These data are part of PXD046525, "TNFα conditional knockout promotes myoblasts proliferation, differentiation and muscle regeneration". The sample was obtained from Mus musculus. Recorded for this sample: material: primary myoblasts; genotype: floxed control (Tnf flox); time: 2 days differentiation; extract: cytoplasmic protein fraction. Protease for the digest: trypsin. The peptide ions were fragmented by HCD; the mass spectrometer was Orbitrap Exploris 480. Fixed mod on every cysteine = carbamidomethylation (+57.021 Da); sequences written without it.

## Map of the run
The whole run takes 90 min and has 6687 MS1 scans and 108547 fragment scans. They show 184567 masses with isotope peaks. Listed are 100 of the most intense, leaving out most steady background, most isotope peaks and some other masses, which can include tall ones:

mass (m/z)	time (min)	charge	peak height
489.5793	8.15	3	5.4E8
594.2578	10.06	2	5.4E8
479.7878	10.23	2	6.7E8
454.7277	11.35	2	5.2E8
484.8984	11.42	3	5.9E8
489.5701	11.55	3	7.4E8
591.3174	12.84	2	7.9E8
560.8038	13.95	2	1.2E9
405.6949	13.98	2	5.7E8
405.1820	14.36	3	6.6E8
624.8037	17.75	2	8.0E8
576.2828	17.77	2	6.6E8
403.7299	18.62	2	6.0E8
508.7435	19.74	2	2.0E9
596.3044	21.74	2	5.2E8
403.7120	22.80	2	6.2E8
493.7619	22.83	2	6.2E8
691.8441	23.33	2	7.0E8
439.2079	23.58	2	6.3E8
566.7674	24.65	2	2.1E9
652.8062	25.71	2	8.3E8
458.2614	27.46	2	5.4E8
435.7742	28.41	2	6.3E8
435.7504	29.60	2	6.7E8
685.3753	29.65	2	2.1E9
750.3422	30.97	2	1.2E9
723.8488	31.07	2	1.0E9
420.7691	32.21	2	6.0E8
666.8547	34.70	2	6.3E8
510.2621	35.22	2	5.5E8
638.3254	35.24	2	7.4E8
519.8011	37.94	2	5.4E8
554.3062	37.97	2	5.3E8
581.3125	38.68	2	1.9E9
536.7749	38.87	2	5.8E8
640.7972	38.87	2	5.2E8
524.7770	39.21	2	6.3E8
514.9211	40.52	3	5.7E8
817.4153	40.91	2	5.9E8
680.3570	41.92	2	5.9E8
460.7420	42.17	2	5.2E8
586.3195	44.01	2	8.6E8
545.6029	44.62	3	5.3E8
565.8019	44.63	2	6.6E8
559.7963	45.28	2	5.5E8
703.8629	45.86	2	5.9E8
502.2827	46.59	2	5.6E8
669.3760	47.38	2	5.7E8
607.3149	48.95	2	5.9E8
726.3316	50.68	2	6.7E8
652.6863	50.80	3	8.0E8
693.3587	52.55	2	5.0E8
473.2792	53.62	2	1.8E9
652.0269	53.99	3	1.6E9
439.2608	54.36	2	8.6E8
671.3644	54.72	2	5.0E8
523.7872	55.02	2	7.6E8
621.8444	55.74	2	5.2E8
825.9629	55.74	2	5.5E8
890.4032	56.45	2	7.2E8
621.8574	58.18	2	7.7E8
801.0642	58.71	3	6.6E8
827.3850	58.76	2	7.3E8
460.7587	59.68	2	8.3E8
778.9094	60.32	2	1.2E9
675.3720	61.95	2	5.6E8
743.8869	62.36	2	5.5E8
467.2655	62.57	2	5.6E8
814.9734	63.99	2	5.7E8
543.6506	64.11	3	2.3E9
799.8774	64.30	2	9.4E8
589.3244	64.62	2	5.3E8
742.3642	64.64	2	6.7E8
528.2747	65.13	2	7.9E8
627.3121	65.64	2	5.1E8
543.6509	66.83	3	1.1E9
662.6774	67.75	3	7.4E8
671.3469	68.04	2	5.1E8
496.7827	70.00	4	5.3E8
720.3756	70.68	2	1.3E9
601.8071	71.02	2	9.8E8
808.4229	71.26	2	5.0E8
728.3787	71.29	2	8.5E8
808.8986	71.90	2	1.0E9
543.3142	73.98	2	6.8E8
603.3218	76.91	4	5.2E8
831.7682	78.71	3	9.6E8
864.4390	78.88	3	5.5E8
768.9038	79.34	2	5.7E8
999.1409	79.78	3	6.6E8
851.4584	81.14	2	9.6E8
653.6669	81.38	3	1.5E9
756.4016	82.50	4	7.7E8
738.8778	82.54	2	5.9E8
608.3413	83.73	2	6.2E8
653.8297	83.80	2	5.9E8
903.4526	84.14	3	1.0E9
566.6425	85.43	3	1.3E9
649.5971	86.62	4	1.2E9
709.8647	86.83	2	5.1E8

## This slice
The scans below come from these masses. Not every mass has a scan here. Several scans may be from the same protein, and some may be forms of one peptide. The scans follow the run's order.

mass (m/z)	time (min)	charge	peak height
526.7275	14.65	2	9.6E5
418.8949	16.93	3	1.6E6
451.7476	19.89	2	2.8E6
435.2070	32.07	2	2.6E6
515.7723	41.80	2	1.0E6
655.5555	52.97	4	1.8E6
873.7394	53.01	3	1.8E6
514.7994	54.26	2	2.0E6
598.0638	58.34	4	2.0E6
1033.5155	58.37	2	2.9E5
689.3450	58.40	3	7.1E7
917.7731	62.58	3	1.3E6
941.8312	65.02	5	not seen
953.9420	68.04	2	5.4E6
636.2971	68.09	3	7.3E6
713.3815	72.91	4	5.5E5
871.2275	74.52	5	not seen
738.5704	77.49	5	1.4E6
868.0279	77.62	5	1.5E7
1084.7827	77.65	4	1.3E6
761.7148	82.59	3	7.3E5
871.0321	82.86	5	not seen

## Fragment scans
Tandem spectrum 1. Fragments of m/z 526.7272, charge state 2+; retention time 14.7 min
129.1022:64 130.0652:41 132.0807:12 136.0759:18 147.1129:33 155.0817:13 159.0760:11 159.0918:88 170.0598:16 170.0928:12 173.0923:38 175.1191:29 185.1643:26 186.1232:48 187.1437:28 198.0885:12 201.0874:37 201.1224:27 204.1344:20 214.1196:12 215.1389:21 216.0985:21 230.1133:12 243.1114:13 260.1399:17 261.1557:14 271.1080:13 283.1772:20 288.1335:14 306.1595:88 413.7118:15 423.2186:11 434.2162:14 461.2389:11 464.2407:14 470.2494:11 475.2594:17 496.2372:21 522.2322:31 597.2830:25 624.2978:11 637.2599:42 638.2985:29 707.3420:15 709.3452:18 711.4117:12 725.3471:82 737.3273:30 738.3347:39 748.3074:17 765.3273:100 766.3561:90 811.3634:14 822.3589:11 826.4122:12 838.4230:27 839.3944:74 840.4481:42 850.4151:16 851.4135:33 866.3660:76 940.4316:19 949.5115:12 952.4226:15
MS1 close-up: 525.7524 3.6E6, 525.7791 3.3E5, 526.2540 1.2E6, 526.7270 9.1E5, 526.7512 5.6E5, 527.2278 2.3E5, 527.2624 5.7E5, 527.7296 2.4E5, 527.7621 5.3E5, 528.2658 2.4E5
What each peak is: immonium W at 159.0918, y1 at 175.1191, a2 at 260.1399, b2 at 288.1335, y2 at 306.1595, y4 at 522.2322, y5 at 637.2599, y6 at 765.3273, y7 at 866.3660
Likeliest peptide: WTQDTDMR, probability 99%
Source protein: Beta-glucuronidase (Gusb, P12265)
Further peaks fit a co-eluting peptide: GGTLTQYEGK (2+), giving y1 at 147.1129, y2 at 204.1344, b3 at 216.0985, y4 at 496.2372, y5 at 624.2978, y6 at 725.3471

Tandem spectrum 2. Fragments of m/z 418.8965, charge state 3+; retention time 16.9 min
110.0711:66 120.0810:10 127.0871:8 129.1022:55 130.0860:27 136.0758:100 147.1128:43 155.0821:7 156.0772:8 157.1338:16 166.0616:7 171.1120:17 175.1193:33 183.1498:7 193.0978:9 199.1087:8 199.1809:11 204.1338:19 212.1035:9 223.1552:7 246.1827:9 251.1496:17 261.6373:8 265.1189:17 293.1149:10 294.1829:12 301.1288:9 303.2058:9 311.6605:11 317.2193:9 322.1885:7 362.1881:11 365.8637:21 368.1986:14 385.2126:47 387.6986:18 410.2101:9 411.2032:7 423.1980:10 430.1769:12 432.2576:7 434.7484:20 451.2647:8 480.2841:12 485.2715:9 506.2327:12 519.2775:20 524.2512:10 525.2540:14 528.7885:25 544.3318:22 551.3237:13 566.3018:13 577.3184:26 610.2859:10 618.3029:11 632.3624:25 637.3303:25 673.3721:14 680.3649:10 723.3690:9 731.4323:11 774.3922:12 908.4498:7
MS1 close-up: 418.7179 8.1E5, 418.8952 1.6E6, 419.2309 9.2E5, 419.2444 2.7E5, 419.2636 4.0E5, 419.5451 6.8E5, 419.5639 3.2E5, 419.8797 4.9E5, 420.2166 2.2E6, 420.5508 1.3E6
What each peak is: immonium H at 110.0711, y1-H2O at 129.1022, y1-NH3 at 130.0860, y1 at 147.1128, a2 at 171.1120, b2 at 199.1087, y2 at 246.1827, y3 at 303.2058, y11³⁺ at 385.2126, PSTH internal at 423.1980, y8²⁺ at 434.7484, THVL internal at 451.2647, y9²⁺ at 485.2715, b5-H2O at 506.2327, y5 at 519.2775, b5 at 524.2512, y10²⁺ at 528.7885, y11²⁺ at 577.3184, y6 at 632.3624, y7 at 731.4323
Likeliest peptide: TPSTHVLSEGVK, probability 99%
Source protein: Acetylcholine receptor subunit delta (Chrnd, P02716)

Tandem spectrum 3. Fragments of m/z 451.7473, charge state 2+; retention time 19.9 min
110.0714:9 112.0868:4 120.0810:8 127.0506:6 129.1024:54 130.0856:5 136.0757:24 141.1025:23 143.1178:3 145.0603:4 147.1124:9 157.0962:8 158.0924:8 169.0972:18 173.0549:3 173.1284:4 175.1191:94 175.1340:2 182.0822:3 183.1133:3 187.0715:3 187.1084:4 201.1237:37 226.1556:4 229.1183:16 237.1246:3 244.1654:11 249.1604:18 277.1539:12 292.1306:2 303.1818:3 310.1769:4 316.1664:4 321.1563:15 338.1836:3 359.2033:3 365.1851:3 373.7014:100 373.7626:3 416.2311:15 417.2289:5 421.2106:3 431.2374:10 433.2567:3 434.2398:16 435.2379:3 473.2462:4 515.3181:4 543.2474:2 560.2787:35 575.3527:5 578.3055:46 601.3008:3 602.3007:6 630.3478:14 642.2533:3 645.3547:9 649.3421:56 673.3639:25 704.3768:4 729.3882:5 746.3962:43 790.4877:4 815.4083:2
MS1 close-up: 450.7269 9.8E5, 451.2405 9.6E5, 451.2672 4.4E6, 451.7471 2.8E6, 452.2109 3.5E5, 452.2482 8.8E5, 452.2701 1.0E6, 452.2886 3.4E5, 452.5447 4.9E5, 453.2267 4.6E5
What each peak is: immonium R-NH3 at 112.0868, immonium F at 120.0810, a2 at 129.1024, PA-CO internal at 141.1025, b2 at 157.0962, y1-NH3 at 158.0924, PA internal at 169.0972, y1 at 175.1191, a3 at 226.1556, y2 at 303.1818, PAF internal at 316.1664, y6-NH3²⁺ at 365.1851, y6²⁺ at 373.7014, y3 at 431.2374, y4 at 578.3055, y5 at 649.3421, y6 at 746.3962
Likeliest peptide: GVPAFQQR, probability 99%
Source protein: Ubiquitin-like protein ISG15 (Isg15, Q64339)

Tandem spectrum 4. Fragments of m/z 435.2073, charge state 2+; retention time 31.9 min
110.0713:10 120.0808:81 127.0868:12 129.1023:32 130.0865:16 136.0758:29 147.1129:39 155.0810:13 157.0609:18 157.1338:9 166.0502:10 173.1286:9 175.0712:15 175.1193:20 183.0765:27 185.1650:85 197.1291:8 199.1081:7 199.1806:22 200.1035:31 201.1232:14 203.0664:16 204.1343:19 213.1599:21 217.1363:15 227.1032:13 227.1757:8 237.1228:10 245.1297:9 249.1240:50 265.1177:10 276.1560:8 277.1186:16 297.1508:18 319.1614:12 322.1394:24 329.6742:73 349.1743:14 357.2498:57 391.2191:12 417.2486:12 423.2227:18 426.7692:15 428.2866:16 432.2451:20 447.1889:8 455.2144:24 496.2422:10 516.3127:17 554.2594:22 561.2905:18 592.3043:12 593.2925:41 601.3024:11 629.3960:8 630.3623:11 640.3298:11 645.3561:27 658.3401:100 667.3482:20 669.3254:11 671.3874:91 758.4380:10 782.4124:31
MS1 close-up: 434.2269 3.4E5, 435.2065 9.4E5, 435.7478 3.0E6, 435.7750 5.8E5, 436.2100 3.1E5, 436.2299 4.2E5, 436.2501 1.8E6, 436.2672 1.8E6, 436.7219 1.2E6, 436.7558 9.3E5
What each peak is: immonium F at 120.0808, y1-H2O at 129.1023, y1-NH3 at 130.0865, y1 at 147.1129, a2 at 175.0712, b2 at 203.0664, y2 at 276.1560, y3 at 423.2227, b4 at 447.1889, y4 at 554.2594, y5 at 667.3482
Likeliest peptide: SDLMFEK, probability 99%
Source protein: Acetylcholine receptor subunit delta (Chrnd, P02716)

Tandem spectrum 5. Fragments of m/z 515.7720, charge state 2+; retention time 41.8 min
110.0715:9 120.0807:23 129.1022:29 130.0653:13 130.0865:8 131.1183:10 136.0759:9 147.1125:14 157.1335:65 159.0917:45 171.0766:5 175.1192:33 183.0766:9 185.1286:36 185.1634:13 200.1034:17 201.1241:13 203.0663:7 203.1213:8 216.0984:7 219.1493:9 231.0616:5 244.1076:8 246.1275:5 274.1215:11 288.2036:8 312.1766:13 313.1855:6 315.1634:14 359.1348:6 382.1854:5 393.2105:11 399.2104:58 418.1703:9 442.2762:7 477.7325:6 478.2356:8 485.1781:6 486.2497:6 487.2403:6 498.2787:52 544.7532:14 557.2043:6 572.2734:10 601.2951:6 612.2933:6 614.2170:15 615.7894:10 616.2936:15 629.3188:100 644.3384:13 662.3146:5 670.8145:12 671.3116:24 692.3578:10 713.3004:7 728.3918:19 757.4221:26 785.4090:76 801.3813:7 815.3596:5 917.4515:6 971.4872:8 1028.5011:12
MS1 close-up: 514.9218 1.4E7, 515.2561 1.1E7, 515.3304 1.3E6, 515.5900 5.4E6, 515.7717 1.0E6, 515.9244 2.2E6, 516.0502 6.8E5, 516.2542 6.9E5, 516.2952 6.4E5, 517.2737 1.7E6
What each peak is: y1 at 175.1192, a2 at 246.1275, b2 at 274.1215, y2 at 288.2036, y4 at 442.2762, y6 at 644.3384, y7 at 757.4221, y8 at 917.4515
Likeliest peptide: LCLSDGPLR, probability 90%
Source protein: Telomerase protein component 1 (Tep1, P97499)

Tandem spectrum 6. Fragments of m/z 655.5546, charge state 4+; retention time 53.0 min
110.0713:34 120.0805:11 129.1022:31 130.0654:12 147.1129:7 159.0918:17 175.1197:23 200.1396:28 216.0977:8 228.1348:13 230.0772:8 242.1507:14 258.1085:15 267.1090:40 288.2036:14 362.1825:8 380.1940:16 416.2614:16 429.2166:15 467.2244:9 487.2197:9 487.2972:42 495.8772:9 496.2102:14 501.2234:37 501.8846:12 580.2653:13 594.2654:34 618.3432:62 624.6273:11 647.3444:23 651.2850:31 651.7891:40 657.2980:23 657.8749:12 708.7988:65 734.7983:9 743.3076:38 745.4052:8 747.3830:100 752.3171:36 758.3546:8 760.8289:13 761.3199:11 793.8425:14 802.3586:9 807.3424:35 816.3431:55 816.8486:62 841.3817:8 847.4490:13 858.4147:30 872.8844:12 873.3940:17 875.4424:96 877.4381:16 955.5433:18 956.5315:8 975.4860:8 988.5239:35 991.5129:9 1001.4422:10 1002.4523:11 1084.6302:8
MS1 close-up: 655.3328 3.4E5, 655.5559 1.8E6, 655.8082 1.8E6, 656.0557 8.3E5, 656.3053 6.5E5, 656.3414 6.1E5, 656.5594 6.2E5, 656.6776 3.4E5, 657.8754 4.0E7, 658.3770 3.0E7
What each peak is: immonium H at 110.0713, immonium W at 159.0918, y1 at 175.1197, SQ internal at 216.0977, ND internal at 230.0772, QL internal at 242.1507, QE internal at 258.1085, b2 at 267.1090, y2 at 288.2036, b3-H2O at 362.1825, b3 at 380.1940, y3 at 416.2614, y7-H2O²⁺ at 429.2166, b4 at 467.2244, y4 at 487.2972, b10²⁺ at 501.2234, b14³⁺ at 501.8846, b11²⁺ at 594.2654, y5 at 618.3432, b12²⁺ at 651.2850, b12²⁺ iso1 at 651.7891, b13²⁺ at 708.7988, b14-H2O²⁺ at 743.3076, y6 at 747.3830, b14²⁺ at 752.3171, b7 at 758.3546, b15-H2O²⁺ at 807.3424, b15²⁺ at 816.3431, b15²⁺ iso1 at 816.8486, y7-NH3 at 858.4147, b16²⁺ at 872.8844, b8 at 873.3940, y7 at 875.4424, y8 at 988.5239, b10 at 1001.4422, b10 iso1 at 1002.4523
Likeliest peptide: HEISPGHDGAWNDSQLQEMAQLR, probability 99%
Source protein: Autophagy-related protein 16-1 (Atg16l1, Q8C0J2)

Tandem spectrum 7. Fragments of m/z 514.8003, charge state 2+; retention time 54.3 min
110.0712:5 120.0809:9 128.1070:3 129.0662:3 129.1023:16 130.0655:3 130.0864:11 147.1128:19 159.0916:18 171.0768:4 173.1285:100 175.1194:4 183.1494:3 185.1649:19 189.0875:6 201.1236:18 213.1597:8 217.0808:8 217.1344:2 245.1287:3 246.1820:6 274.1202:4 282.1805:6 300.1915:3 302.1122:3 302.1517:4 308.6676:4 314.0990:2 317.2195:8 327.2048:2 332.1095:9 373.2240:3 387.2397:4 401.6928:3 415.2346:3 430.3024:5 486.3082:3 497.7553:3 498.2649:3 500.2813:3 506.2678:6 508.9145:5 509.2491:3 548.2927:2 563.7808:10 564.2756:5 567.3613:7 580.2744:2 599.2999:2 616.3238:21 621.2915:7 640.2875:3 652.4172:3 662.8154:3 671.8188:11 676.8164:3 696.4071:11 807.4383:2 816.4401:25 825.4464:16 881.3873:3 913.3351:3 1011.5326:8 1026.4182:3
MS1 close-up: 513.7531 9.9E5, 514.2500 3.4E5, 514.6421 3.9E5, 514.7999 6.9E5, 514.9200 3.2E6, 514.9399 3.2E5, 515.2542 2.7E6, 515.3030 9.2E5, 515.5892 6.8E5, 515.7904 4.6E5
What each peak is: y1 at 175.1194, a2 at 185.1649, b2 at 213.1597, b3-H2O at 282.1805, b3 at 300.1915, y5²⁺ at 308.6676, y5-NH3 at 599.2999, y5 at 616.3238, y7 at 816.4401
Likeliest peptide: LVSLPACLR, probability 95%
Source protein: Telomerase protein component 1 (Tep1, P97499)

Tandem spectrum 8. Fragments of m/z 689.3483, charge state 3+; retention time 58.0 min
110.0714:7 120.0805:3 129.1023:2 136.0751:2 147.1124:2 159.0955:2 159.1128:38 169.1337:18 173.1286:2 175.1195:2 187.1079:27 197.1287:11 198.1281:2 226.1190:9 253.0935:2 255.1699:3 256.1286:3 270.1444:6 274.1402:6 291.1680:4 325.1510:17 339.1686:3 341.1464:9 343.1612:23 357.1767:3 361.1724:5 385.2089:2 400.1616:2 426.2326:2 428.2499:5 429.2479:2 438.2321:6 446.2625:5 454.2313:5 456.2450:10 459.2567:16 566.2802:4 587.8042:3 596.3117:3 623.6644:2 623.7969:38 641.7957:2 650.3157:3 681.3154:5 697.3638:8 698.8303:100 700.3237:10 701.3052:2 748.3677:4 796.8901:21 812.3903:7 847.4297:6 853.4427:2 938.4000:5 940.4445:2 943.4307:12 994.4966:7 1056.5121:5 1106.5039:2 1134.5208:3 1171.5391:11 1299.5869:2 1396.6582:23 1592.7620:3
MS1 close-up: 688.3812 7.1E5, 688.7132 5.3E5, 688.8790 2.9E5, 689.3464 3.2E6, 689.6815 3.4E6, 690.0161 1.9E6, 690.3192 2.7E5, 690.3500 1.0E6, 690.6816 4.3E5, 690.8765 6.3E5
What each peak is: immonium H at 110.0714, y1-H2O at 129.1023, y1 at 147.1124, a2 at 159.1128, PV-CO internal at 169.1337, b2 at 187.1079, PV internal at 197.1287, PQ internal at 226.1190, b3-H2O at 256.1286, b3 at 274.1402, y3 at 291.1680, PQD internal at 341.1464, b4-H2O at 343.1612, QDI internal at 357.1767, b4 at 361.1724, SSIP internal at 385.2089, PQDI internal at 454.2313, b5-H2O at 456.2450, y5 at 459.2567, y6 at 596.3117, y12-NH3²⁺ at 641.7957, y12²⁺ at 650.3157, y7 at 697.3638, y13²⁺ at 698.8303, y14²⁺ at 748.3677, y15²⁺ at 796.8901, y8 at 812.3903, y16²⁺ at 853.4427, y9 at 943.4307, y10 at 1056.5121, y11 at 1171.5391, y12 at 1299.5869, y13 at 1396.6582, y15 at 1592.7620
Likeliest peptide: SVSSIPVPQDIMDTHPASGK, probability 99%
Source protein: Autophagy-related protein 16-1 (Atg16l1, Q8C0J2)

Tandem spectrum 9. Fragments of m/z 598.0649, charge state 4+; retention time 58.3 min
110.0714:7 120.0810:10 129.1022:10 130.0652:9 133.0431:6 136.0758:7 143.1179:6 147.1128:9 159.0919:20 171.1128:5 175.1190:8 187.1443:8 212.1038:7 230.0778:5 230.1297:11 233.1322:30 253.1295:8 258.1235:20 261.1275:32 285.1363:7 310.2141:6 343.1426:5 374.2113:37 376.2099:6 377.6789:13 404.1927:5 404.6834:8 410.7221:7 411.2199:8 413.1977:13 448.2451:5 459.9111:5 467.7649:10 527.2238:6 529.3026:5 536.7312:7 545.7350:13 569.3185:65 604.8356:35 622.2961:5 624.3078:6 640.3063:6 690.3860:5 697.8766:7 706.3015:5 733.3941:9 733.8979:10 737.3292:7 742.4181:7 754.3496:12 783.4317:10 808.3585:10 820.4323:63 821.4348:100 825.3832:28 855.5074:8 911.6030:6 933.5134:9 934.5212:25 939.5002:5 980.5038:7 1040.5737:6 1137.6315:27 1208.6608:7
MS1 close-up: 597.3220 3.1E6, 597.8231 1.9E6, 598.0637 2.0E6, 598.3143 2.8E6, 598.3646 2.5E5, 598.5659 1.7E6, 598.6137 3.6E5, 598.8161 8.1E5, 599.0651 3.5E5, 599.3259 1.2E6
What each peak is: immonium H at 110.0714, y1-H2O at 129.1022, y1 at 147.1128, immonium W at 159.0919, b7²⁺ at 377.6789, b8-H2O²⁺ at 404.1927, b8-NH3²⁺ at 404.6834, b8²⁺ at 413.1977, y4 at 448.2451, b5 at 527.2238, y5-H2O at 529.3026, y11²⁺ at 569.3185, y12²⁺ at 604.8356, b6-H2O at 622.2961, b6 at 640.3063, y13²⁺ at 697.8766, y14²⁺ at 733.3941, y14²⁺ iso1 at 733.8979, b7-NH3 at 737.3292, b7 at 754.3496, y7 at 783.4317, b8-NH3 at 808.3585, b8 at 825.3832, y10 at 1040.5737, y11 at 1137.6315, y12 at 1208.6608
Likeliest peptide: QHSSSINAVAWAPSGLHVVSVDK, probability 99%
Source protein: Autophagy-related protein 16-1 (Atg16l1, Q8C0J2)

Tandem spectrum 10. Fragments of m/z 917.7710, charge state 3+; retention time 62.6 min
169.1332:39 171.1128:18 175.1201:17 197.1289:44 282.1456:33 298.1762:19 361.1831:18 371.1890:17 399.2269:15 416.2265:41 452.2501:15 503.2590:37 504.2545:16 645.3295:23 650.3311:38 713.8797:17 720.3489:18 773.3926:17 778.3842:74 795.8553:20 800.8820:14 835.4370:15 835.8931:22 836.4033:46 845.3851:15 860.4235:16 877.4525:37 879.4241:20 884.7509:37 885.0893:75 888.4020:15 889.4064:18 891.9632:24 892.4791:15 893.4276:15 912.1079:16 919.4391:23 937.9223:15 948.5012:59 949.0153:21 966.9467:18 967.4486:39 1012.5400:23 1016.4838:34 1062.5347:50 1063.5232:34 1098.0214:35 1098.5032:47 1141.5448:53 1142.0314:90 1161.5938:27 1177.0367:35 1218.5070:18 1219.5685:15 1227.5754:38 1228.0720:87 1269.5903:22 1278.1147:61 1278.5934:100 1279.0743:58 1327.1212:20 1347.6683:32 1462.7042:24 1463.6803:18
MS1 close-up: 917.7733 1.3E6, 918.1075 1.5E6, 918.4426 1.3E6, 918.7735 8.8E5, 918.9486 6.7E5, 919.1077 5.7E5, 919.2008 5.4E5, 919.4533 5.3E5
What each peak is: a2 at 169.1332, AV internal at 171.1128, y1 at 175.1201, b2 at 197.1289, b3 at 298.1762, b4 at 399.2269, y4 at 416.2265, b5-H2O at 452.2501, y5 at 503.2590, y6 at 650.3311, b7 at 720.3489, y7 at 778.3842, b15²⁺ at 795.8553, y16²⁺ at 835.8931, b16²⁺ at 845.3851, y8-NH3 at 860.4235, y8 at 877.4525, y25³⁺ at 884.7509, y25³⁺ iso1 at 885.0893, y17²⁺ at 893.4276, precursor-NH3³⁺ at 912.1079, b18²⁺ at 937.9223, y9 at 948.5012, y18²⁺ at 966.9467, y18²⁺ iso1 at 967.4486, y19²⁺ at 1016.4838, y10 at 1062.5347, b10-H2O at 1063.5232, y20²⁺ at 1098.0214, y21²⁺ at 1141.5448, y11 at 1161.5938, y22²⁺ at 1177.0367, y23²⁺ at 1227.5754, y23²⁺ iso1 at 1228.0720, y24-NH3²⁺ at 1269.5903, y24²⁺ at 1278.1147, y13 at 1347.6683, y14 at 1462.7042
Likeliest peptide: VPTTASYVFDAHDGEVNAVQFSPGSR, probability 99%
Source protein: Autophagy-related protein 16-1 (Atg16l1, Q8C0J2)

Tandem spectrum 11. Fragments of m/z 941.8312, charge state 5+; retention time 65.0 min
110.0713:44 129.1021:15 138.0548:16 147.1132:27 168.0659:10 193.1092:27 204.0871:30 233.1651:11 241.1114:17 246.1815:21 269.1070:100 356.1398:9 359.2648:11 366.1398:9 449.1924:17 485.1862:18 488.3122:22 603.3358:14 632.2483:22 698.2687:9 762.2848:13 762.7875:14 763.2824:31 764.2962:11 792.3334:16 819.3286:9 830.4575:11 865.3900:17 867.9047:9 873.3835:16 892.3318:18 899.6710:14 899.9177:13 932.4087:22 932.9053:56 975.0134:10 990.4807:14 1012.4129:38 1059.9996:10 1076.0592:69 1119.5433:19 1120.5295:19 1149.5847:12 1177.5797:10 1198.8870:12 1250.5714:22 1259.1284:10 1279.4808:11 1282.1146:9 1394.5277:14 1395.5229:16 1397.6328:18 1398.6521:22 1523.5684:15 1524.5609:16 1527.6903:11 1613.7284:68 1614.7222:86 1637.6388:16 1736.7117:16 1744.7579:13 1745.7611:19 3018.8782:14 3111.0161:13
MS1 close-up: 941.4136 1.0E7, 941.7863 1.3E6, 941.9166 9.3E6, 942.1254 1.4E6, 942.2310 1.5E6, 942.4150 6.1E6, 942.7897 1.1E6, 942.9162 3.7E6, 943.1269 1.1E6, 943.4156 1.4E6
What each peak is: nothing assigned
Likeliest peptide: none found

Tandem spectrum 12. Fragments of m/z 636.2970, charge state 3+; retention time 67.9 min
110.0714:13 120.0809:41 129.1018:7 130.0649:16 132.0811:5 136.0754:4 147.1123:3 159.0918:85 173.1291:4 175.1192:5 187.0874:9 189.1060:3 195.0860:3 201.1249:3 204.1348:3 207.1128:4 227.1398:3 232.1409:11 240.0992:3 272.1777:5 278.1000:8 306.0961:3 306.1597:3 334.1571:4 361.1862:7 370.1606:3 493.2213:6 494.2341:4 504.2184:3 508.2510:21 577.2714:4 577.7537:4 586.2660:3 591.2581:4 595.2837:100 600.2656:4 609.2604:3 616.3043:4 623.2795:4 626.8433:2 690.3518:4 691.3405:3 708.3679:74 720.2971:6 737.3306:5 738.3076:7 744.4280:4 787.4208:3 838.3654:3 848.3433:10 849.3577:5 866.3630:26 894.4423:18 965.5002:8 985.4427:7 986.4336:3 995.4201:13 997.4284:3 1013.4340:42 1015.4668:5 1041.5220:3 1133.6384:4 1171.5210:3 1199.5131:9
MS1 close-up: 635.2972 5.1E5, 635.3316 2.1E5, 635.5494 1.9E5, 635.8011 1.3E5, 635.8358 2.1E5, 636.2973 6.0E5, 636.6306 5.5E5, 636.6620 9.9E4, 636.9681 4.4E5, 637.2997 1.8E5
What each peak is: immonium H at 110.0714, immonium F at 120.0809, immonium W at 159.0918, LS-CO internal at 173.1291, y1 at 175.1192, LS internal at 201.1249, y2 at 232.1409, b2-H2O at 240.0992, FW-CO internal at 306.1597, FW internal at 334.1571, y3 at 361.1862, b4 at 494.2341, y4 at 508.2510, y5-H2O at 577.2714, b9-H2O²⁺ at 591.2581, y5 at 595.2837, b9²⁺ at 600.2656, b5 at 623.2795, y6-H2O at 690.3518, y6-NH3 at 691.3405, y6 at 708.3679, b6-H2O at 720.2971, b6 at 738.3076, b13²⁺ at 838.3654, b7-H2O at 848.3433, b7 at 866.3630, y7 at 894.4423, a8 at 985.4427, b8-H2O at 995.4201, b8 at 1013.4340, y8 at 1041.5220, a9 at 1171.5210, b9 at 1199.5131
Likeliest peptide: EQVHEDQFWLSFEGR, probability 99%
Source protein: Ubiquitin-like protein ISG15 (Isg15, Q64339)

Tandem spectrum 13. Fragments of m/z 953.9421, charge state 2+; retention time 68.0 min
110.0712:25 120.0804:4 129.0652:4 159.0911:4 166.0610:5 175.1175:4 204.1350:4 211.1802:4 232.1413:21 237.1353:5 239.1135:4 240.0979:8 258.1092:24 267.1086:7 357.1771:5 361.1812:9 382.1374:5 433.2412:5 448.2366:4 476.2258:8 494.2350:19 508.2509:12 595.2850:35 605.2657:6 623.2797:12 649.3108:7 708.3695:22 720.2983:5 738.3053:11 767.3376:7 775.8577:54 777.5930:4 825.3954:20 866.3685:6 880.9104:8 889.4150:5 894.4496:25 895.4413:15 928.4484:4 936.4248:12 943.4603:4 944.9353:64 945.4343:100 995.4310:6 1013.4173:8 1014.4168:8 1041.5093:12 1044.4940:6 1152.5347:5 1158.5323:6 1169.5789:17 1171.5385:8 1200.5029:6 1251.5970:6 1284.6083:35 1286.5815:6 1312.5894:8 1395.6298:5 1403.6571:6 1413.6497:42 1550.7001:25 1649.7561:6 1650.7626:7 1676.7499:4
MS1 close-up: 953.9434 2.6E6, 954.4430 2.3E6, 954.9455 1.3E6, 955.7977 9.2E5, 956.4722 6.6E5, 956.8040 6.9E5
The same neutral mass as scan 12, at another charge and at about the same time. The peaks in common include scan 12's y1, y2, y3, y4, y5, y6, y7 and y8.
What each peak is: immonium H at 110.0712, immonium F at 120.0804, immonium W at 159.0911, y1 at 175.1175, y2 at 232.1413, VH internal at 237.1353, HE-CO internal at 239.1135, b2-H2O at 240.0979, b2 at 258.1092, HE internal at 267.1086, b3 at 357.1771, y3 at 361.1812, HED internal at 382.1374, b4-H2O at 476.2258, b4 at 494.2350, y4 at 508.2509, y5 at 595.2850, b5-H2O at 605.2657, b5 at 623.2797, y6 at 708.3695, b6-H2O at 720.2983, b6 at 738.3053, y12-NH3²⁺ at 767.3376, y12²⁺ at 775.8577, y13²⁺ at 825.3954, b7 at 866.3685, y14-NH3²⁺ at 880.9104, y14²⁺ at 889.4150, y7 at 894.4496, precursor-H2O²⁺ at 944.9353, precursor-NH3²⁺ at 945.4343, b8-H2O at 995.4310, b8 at 1013.4173, b8 iso1 at 1014.4168, y8 at 1041.5093, y9-NH3 at 1152.5347, y9 at 1169.5789, y10 at 1284.6083, b10 at 1312.5894, y11-H2O at 1395.6298, y11 at 1413.6497, y12 at 1550.7001, y13 at 1649.7561, y13 iso1 at 1650.7626
Likeliest peptide: EQVHEDQFWLSFEGR, probability 99%
Source protein: Ubiquitin-like protein ISG15 (Isg15, Q64339)

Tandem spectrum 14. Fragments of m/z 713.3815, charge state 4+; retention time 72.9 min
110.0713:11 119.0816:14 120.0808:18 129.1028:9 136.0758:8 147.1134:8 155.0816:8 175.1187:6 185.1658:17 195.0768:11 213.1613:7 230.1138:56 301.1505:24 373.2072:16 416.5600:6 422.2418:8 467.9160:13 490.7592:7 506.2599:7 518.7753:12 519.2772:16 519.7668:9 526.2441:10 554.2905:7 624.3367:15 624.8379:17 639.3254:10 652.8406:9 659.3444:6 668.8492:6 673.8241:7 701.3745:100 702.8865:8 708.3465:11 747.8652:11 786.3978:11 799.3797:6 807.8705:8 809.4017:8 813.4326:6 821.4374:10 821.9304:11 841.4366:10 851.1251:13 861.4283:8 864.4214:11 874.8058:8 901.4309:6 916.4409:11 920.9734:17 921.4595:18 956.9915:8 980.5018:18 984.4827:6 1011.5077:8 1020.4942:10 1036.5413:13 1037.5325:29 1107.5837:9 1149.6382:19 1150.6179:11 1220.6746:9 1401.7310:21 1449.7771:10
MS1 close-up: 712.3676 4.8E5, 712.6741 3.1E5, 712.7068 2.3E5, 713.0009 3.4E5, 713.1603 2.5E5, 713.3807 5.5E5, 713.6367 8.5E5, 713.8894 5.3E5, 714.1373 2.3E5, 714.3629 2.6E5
What each peak is: immonium H at 110.0713, PG internal at 155.0816, y1 at 175.1187, b2 at 230.1138, b3 at 301.1505, y11³⁺ at 416.5600, PGPLG internal at 422.2418, y13³⁺ at 467.9160, y8²⁺ at 490.7592, y9²⁺ at 519.2772, y11²⁺ at 624.3367, y11²⁺ iso1 at 624.8379, y12²⁺ at 652.8406, b12²⁺ at 668.8492, y13²⁺ at 701.3745, y8 at 980.5018, y9-NH3 at 1020.4942, y9 at 1037.5325, y10 at 1150.6179, y13 at 1401.7310, b13 at 1449.7771
Likeliest peptide: TQAPSLRPLEENIPGPLGPISQHGWR, probability 90%
Source protein: Telomerase protein component 1 (Tep1, P97499)
Further peaks fit a co-eluting peptide: KYHQFIVECHGNTLLPQFLGMYR (4+), giving y4 at 526.2441, y5 at 639.3254, y6 at 786.3978, y8 at 1011.5077

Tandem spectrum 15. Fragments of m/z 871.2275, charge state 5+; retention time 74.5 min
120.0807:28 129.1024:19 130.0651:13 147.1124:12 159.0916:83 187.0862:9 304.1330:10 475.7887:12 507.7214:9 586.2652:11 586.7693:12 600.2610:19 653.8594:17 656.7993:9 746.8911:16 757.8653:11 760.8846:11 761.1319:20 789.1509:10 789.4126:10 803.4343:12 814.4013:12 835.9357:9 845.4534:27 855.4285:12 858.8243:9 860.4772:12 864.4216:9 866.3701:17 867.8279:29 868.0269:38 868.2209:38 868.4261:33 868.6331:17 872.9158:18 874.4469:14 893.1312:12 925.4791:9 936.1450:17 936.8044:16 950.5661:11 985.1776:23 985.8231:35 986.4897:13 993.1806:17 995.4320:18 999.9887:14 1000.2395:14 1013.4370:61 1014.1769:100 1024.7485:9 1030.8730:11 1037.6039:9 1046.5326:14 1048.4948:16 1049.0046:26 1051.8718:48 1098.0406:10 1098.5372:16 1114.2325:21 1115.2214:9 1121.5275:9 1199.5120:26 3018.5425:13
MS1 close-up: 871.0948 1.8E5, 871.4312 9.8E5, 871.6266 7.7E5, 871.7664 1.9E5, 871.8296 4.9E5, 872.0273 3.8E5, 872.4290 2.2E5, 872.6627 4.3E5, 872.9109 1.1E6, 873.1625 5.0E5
Relative to scan 12, the neutral mass is about 2445.23 Da heavier. Shared peaks include scan 12's b7, b8, b9 and b9²⁺.
What each peak is: immonium F at 120.0807, y1-H2O at 129.1024, y1 at 147.1124, immonium W at 159.0916, PQCTV internal at 586.2652, b9²⁺ at 600.2610, y11²⁺ at 653.8594, b10²⁺ at 656.7993, y13²⁺ at 746.8911, y14²⁺ at 803.4343, y7 at 845.4534, b7 at 866.3701, precursor-NH3⁵⁺ at 867.8279, precursor-NH3⁵⁺ iso1 at 868.0269, precursor-NH3⁵⁺ iso2 at 868.2209, precursor-NH3⁵⁺ iso3 at 868.4261, y23³⁺ at 893.1312, y24³⁺ at 936.1450, y25³⁺ at 985.1776, b8-H2O at 995.4320, b8 at 1013.4370, y26³⁺ at 1014.1769, y27³⁺ at 1051.8718, b9 at 1199.5120
Likeliest peptide: EQVHEDQFWLSFEGRPM[+15.9949]EDKELLGEYGLKPQCTVIK, probability 90%
Source protein: Ubiquitin-like protein ISG15 (Isg15, Q64339)

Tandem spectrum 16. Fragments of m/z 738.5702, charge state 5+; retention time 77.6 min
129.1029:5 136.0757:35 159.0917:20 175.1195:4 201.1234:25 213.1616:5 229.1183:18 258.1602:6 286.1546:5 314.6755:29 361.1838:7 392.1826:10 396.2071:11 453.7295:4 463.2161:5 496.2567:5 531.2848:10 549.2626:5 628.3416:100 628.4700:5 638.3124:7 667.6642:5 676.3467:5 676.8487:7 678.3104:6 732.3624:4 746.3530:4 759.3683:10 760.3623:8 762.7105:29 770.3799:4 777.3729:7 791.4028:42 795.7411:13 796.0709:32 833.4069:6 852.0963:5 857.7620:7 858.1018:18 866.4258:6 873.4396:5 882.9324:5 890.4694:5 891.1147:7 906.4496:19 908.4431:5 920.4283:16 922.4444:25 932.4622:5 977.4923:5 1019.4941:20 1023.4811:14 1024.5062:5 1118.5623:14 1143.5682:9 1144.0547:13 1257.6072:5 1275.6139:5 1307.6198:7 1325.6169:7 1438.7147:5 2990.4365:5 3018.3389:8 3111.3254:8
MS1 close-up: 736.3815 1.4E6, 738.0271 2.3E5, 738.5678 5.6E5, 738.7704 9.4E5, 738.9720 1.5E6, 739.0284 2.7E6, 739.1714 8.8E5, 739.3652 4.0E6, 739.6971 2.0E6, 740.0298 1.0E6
What each peak is: y1-H2O at 129.1029, immonium Y at 136.0757, immonium W at 159.0917, y7-H2O²⁺ at 396.2071, y8²⁺ at 453.7295, y18³⁺ at 667.6642, y14-NH3²⁺ at 760.3623, y21³⁺ at 762.7105, y7-H2O at 791.4028, y22³⁺ at 795.7411, y22³⁺ iso1 at 796.0709, y15²⁺ at 833.4069, y23³⁺ at 857.7620, y23³⁺ iso1 at 858.1018, y16²⁺ at 882.9324, y8 at 906.4496, b8 at 920.4283, y17²⁺ at 932.4622, b9 at 1019.4941, b10 at 1118.5623, y21²⁺ at 1143.5682
Likeliest peptide: INSAHYYAVVWVN[+0.9840]GIHVVEHEGGHLPFEADISK, probability 80%
Source protein: Beta-glucuronidase (Gusb, P12265), if the peptide is right

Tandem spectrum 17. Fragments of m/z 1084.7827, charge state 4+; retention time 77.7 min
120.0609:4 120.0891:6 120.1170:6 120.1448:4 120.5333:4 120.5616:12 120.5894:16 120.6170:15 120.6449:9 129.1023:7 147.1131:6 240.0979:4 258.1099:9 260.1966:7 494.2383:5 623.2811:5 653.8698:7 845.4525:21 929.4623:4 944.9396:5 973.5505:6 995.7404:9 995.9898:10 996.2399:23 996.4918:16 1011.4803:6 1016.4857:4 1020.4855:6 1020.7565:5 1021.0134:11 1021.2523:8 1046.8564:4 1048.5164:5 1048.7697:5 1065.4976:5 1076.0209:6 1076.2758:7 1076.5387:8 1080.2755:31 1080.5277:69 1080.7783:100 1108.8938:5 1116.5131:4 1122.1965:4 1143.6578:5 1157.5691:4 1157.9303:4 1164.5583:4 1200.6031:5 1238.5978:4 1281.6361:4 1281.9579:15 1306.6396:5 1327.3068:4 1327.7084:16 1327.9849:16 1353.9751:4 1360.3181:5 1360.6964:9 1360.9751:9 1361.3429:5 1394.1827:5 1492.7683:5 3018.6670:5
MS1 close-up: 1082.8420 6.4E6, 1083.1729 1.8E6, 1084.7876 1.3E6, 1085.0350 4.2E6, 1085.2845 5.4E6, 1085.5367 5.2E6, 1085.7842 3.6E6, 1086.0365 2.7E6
Relative to scan 15, this peptide measures about 16.00 Da lighter. Recurring here: scan 15's y1, y7 and y11²⁺.
What each peak is: y1-H2O at 129.1023, y1 at 147.1131, b2-H2O at 240.0979, b2 at 258.1099, y2 at 260.1966, b4 at 494.2383, b5 at 623.2811, y11²⁺ at 653.8698, y7 at 845.4525, b15²⁺ at 944.9396, y8 at 973.5505, y33⁴⁺ at 995.7404, y33⁴⁺ iso1 at 995.9898, y33⁴⁺ iso2 at 996.2399, y33⁴⁺ iso3 at 996.4918, precursor-H2O⁴⁺ at 1080.2755, precursor-NH3⁴⁺ at 1080.5277, precursor-NH3⁴⁺ iso1 at 1080.7783, y10 at 1143.6578, y29³⁺ at 1157.5691, b29³⁺ at 1164.5583, y31³⁺ at 1238.5978, y32³⁺ at 1281.6361, y33³⁺ at 1327.3068, y34³⁺ at 1360.3181, y13 at 1492.7683
Likeliest peptide: EQVHEDQFWLSFEGRPMEDKELLGEYGLKPQCTVIK, probability 90%
Source protein: Ubiquitin-like protein ISG15 (Isg15, Q64339)

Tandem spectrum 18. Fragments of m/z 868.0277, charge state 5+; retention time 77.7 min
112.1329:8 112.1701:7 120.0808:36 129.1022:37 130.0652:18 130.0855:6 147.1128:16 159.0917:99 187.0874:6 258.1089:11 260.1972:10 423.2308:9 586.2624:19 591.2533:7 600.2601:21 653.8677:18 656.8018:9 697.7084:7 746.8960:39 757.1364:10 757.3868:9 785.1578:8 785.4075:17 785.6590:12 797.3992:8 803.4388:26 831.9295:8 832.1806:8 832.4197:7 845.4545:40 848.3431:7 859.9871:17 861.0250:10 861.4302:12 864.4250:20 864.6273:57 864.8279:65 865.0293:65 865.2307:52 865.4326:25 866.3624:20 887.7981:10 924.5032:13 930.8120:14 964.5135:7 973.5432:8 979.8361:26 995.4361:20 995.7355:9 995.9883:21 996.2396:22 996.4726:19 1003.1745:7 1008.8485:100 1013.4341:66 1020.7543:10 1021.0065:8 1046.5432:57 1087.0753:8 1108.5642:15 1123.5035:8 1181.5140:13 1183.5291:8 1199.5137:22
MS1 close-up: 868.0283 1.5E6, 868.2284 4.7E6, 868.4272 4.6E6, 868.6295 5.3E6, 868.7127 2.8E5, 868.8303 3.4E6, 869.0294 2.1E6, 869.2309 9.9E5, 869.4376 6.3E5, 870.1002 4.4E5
The same neutral mass as scan 17, at another charge and at about the same time. Shared peaks include scan 17's b2, y1, y2, y7, y8 and y11²⁺.
What each peak is: immonium F at 120.0808, y1-H2O at 129.1022, y1-NH3 at 130.0855, y1 at 147.1128, immonium W at 159.0917, b2 at 258.1089, y2 at 260.1972, y7²⁺ at 423.2308, PQCTV internal at 586.2624, b9-H2O²⁺ at 591.2533, b9²⁺ at 600.2601, y11²⁺ at 653.8677, b10²⁺ at 656.8018, y18³⁺ at 697.7084, y13²⁺ at 746.8960, y14²⁺ at 803.4388, y7 at 845.4545, y15²⁺ at 859.9871, precursor-H2O⁵⁺ at 864.4250, precursor-NH3⁵⁺ at 864.6273, precursor-NH3⁵⁺ iso1 at 864.8279, precursor-NH3⁵⁺ iso2 at 865.0293, precursor-NH3⁵⁺ iso3 at 865.2307, b7 at 866.3624, y23³⁺ at 887.7981, y16²⁺ at 924.5032, y24³⁺ at 930.8120, y8 at 973.5432, y25³⁺ at 979.8361, y26³⁺ at 1008.8485, b8 at 1013.4341, y27³⁺ at 1046.5432, y28³⁺ at 1108.5642, b18²⁺ at 1123.5035, b9-H2O at 1181.5140, b9 at 1199.5137
Likeliest peptide: EQVHEDQFWLSFEGRPMEDKELLGEYGLKPQCTVIK, probability 99%
Source protein: Ubiquitin-like protein ISG15 (Isg15, Q64339)

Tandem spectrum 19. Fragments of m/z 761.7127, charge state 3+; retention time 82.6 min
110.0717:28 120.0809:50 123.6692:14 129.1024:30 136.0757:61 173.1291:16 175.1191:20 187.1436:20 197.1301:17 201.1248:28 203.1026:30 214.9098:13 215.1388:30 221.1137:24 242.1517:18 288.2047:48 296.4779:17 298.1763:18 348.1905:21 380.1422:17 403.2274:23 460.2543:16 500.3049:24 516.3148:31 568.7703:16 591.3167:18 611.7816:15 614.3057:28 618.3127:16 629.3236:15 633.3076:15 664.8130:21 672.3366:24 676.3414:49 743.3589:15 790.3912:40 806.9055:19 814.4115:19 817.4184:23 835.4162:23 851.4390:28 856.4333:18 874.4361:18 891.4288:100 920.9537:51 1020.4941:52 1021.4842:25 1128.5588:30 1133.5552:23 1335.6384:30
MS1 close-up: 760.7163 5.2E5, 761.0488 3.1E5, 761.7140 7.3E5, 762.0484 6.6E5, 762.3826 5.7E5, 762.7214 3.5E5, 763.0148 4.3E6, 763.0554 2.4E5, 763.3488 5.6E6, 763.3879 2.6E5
What each peak is: immonium Y at 136.0757, a2 at 173.1291, y1 at 175.1191, TI-CO internal at 187.1436, TI-H2O internal at 197.1301, b2 at 201.1248, TI internal at 215.1388, LQ internal at 242.1517, y2 at 288.2047, y3 at 403.2274, y4 at 516.3148, y5 at 676.3414, y6 at 790.3912, b7-H2O at 817.4184, b7 at 835.4162, y7 at 891.4288, y8 at 1020.4941, y9 at 1133.5552, y11 at 1335.6384
Likeliest peptide: ISEYLQTISDLETNCLDLR, probability 99%
Source protein: Autophagy-related protein 16-1 (Atg16l1, Q8C0J2)

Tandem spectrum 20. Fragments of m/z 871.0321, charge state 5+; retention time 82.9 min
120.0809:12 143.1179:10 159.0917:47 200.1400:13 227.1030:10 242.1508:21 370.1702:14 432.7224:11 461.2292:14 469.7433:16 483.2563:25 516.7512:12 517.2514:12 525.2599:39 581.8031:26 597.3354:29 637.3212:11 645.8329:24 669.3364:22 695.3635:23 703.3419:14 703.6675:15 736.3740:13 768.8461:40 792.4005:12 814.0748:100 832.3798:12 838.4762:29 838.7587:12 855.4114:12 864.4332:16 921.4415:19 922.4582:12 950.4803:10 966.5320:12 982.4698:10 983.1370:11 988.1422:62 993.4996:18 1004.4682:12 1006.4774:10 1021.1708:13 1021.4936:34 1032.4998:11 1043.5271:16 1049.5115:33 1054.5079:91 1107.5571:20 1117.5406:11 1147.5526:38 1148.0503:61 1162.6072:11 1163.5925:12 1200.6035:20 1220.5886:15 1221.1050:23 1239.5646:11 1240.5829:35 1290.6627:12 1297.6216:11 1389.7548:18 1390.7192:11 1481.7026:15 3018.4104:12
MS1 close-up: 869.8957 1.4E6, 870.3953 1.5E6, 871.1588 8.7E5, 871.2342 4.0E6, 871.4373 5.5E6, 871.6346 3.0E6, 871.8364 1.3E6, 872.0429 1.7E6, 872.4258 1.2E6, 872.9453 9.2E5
What each peak is: immonium W at 159.0917, QL internal at 242.1508, PSAN internal at 370.1702, b9²⁺ at 432.7224, b10²⁺ at 461.2292, PSANL internal at 483.2563, y8²⁺ at 516.7512, y8²⁺ iso1 at 517.2514, b11²⁺ at 525.2599, b12²⁺ at 581.8031, b13-NH3²⁺ at 637.3212, b13²⁺ at 645.8329, y11²⁺ at 669.3364, b14²⁺ at 695.3635, y17³⁺ at 703.3419, b8 at 736.3740, b9 at 864.4332, b10 at 921.4415, y24³⁺ at 988.1422, y25³⁺ at 1021.1708, y8 at 1032.4998, b11 at 1049.5115, y17²⁺ at 1054.5079, y18²⁺ at 1147.5526, y18²⁺ iso1 at 1148.0503, b12 at 1162.6072, y10 at 1200.6035, y19²⁺ at 1240.5829, b13 at 1290.6627, y24²⁺ at 1481.7026
Likeliest peptide: VVAHGTGNQGQLQVPSANLWWPYLMHEHPAYMYSLEVK, probability 90%
Source protein: Beta-glucuronidase (Gusb, P12265)

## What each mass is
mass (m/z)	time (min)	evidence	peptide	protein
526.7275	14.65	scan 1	WTQDTDMR	Gusb
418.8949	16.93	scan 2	TPSTHVLSEGVK	Chrnd
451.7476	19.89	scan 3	GVPAFQQR	Isg15
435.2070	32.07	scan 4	SDLMFEK	Chrnd
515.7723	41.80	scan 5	LCLSDGPLR	Tep1
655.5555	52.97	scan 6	HEISPGHDGAWNDSQLQEMAQLR	Atg16l1
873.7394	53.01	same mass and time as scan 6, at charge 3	HEISPGHDGAWNDSQLQEMAQLR	Atg16l1
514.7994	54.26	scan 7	LVSLPACLR	Tep1
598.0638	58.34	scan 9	QHSSSINAVAWAPSGLHVVSVDK	Atg16l1
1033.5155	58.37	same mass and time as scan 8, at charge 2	SVSSIPVPQDIMDTHPASGK	Atg16l1
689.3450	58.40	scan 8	SVSSIPVPQDIMDTHPASGK	Atg16l1
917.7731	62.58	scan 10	VPTTASYVFDAHDGEVNAVQFSPGSR	Atg16l1
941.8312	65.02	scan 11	no label	-
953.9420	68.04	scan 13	EQVHEDQFWLSFEGR	Isg15
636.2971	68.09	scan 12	EQVHEDQFWLSFEGR	Isg15
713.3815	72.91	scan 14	TQAPSLRPLEENIPGPLGPISQHGWR	Tep1
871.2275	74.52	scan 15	EQVHEDQFWLSFEGRPM[+15.9949]EDKELLGEYGLKPQCTVIK	Isg15
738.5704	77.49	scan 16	INSAHYYAVVWVN[+0.9840]GIHVVEHEGGHLPFEADISK (uncertain)	Gusb, if the peptide is right
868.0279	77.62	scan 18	EQVHEDQFWLSFEGRPMEDKELLGEYGLKPQCTVIK	Isg15
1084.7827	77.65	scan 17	EQVHEDQFWLSFEGRPMEDKELLGEYGLKPQCTVIK	Isg15
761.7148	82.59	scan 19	ISEYLQTISDLETNCLDLR	Atg16l1
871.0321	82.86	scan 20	VVAHGTGNQGQLQVPSANLWWPYLMHEHPAYMYSLEVK	Gusb

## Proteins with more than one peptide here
- Scans 1 and 20: 2 peptides of Beta-glucuronidase (Gusb, P12265). These scans cover residues 111-118 and 268-305 of its 648 residues. Scan 16 may belong here too.
- Scans 2 and 4: 2 peptides of Acetylcholine receptor subunit delta (Chrnd, P02716). These scans cover residues 340-351 and 400-406 of its 520 residues.
- Scans 3, 12, 13, 15, 17 and 18: 3 peptides of Ubiquitin-like protein ISG15 (Isg15, Q64339). These scans cover residues 37-44 and 113-148 of its 161 residues.
- Scans 5, 7 and 14: 3 peptides of Telomerase protein component 1 (Tep1, P97499). These scans cover residues 358-366, 881-906 and 1498-1506 of its 2629 residues.
- Scans 6, 8, 9, 10 and 19: 5 peptides of Autophagy-related protein 16-1 (Atg16l1, Q8C0J2). These scans cover residues 67-89, 131-149, 287-306, 310-335 and 575-597 of its 607 residues.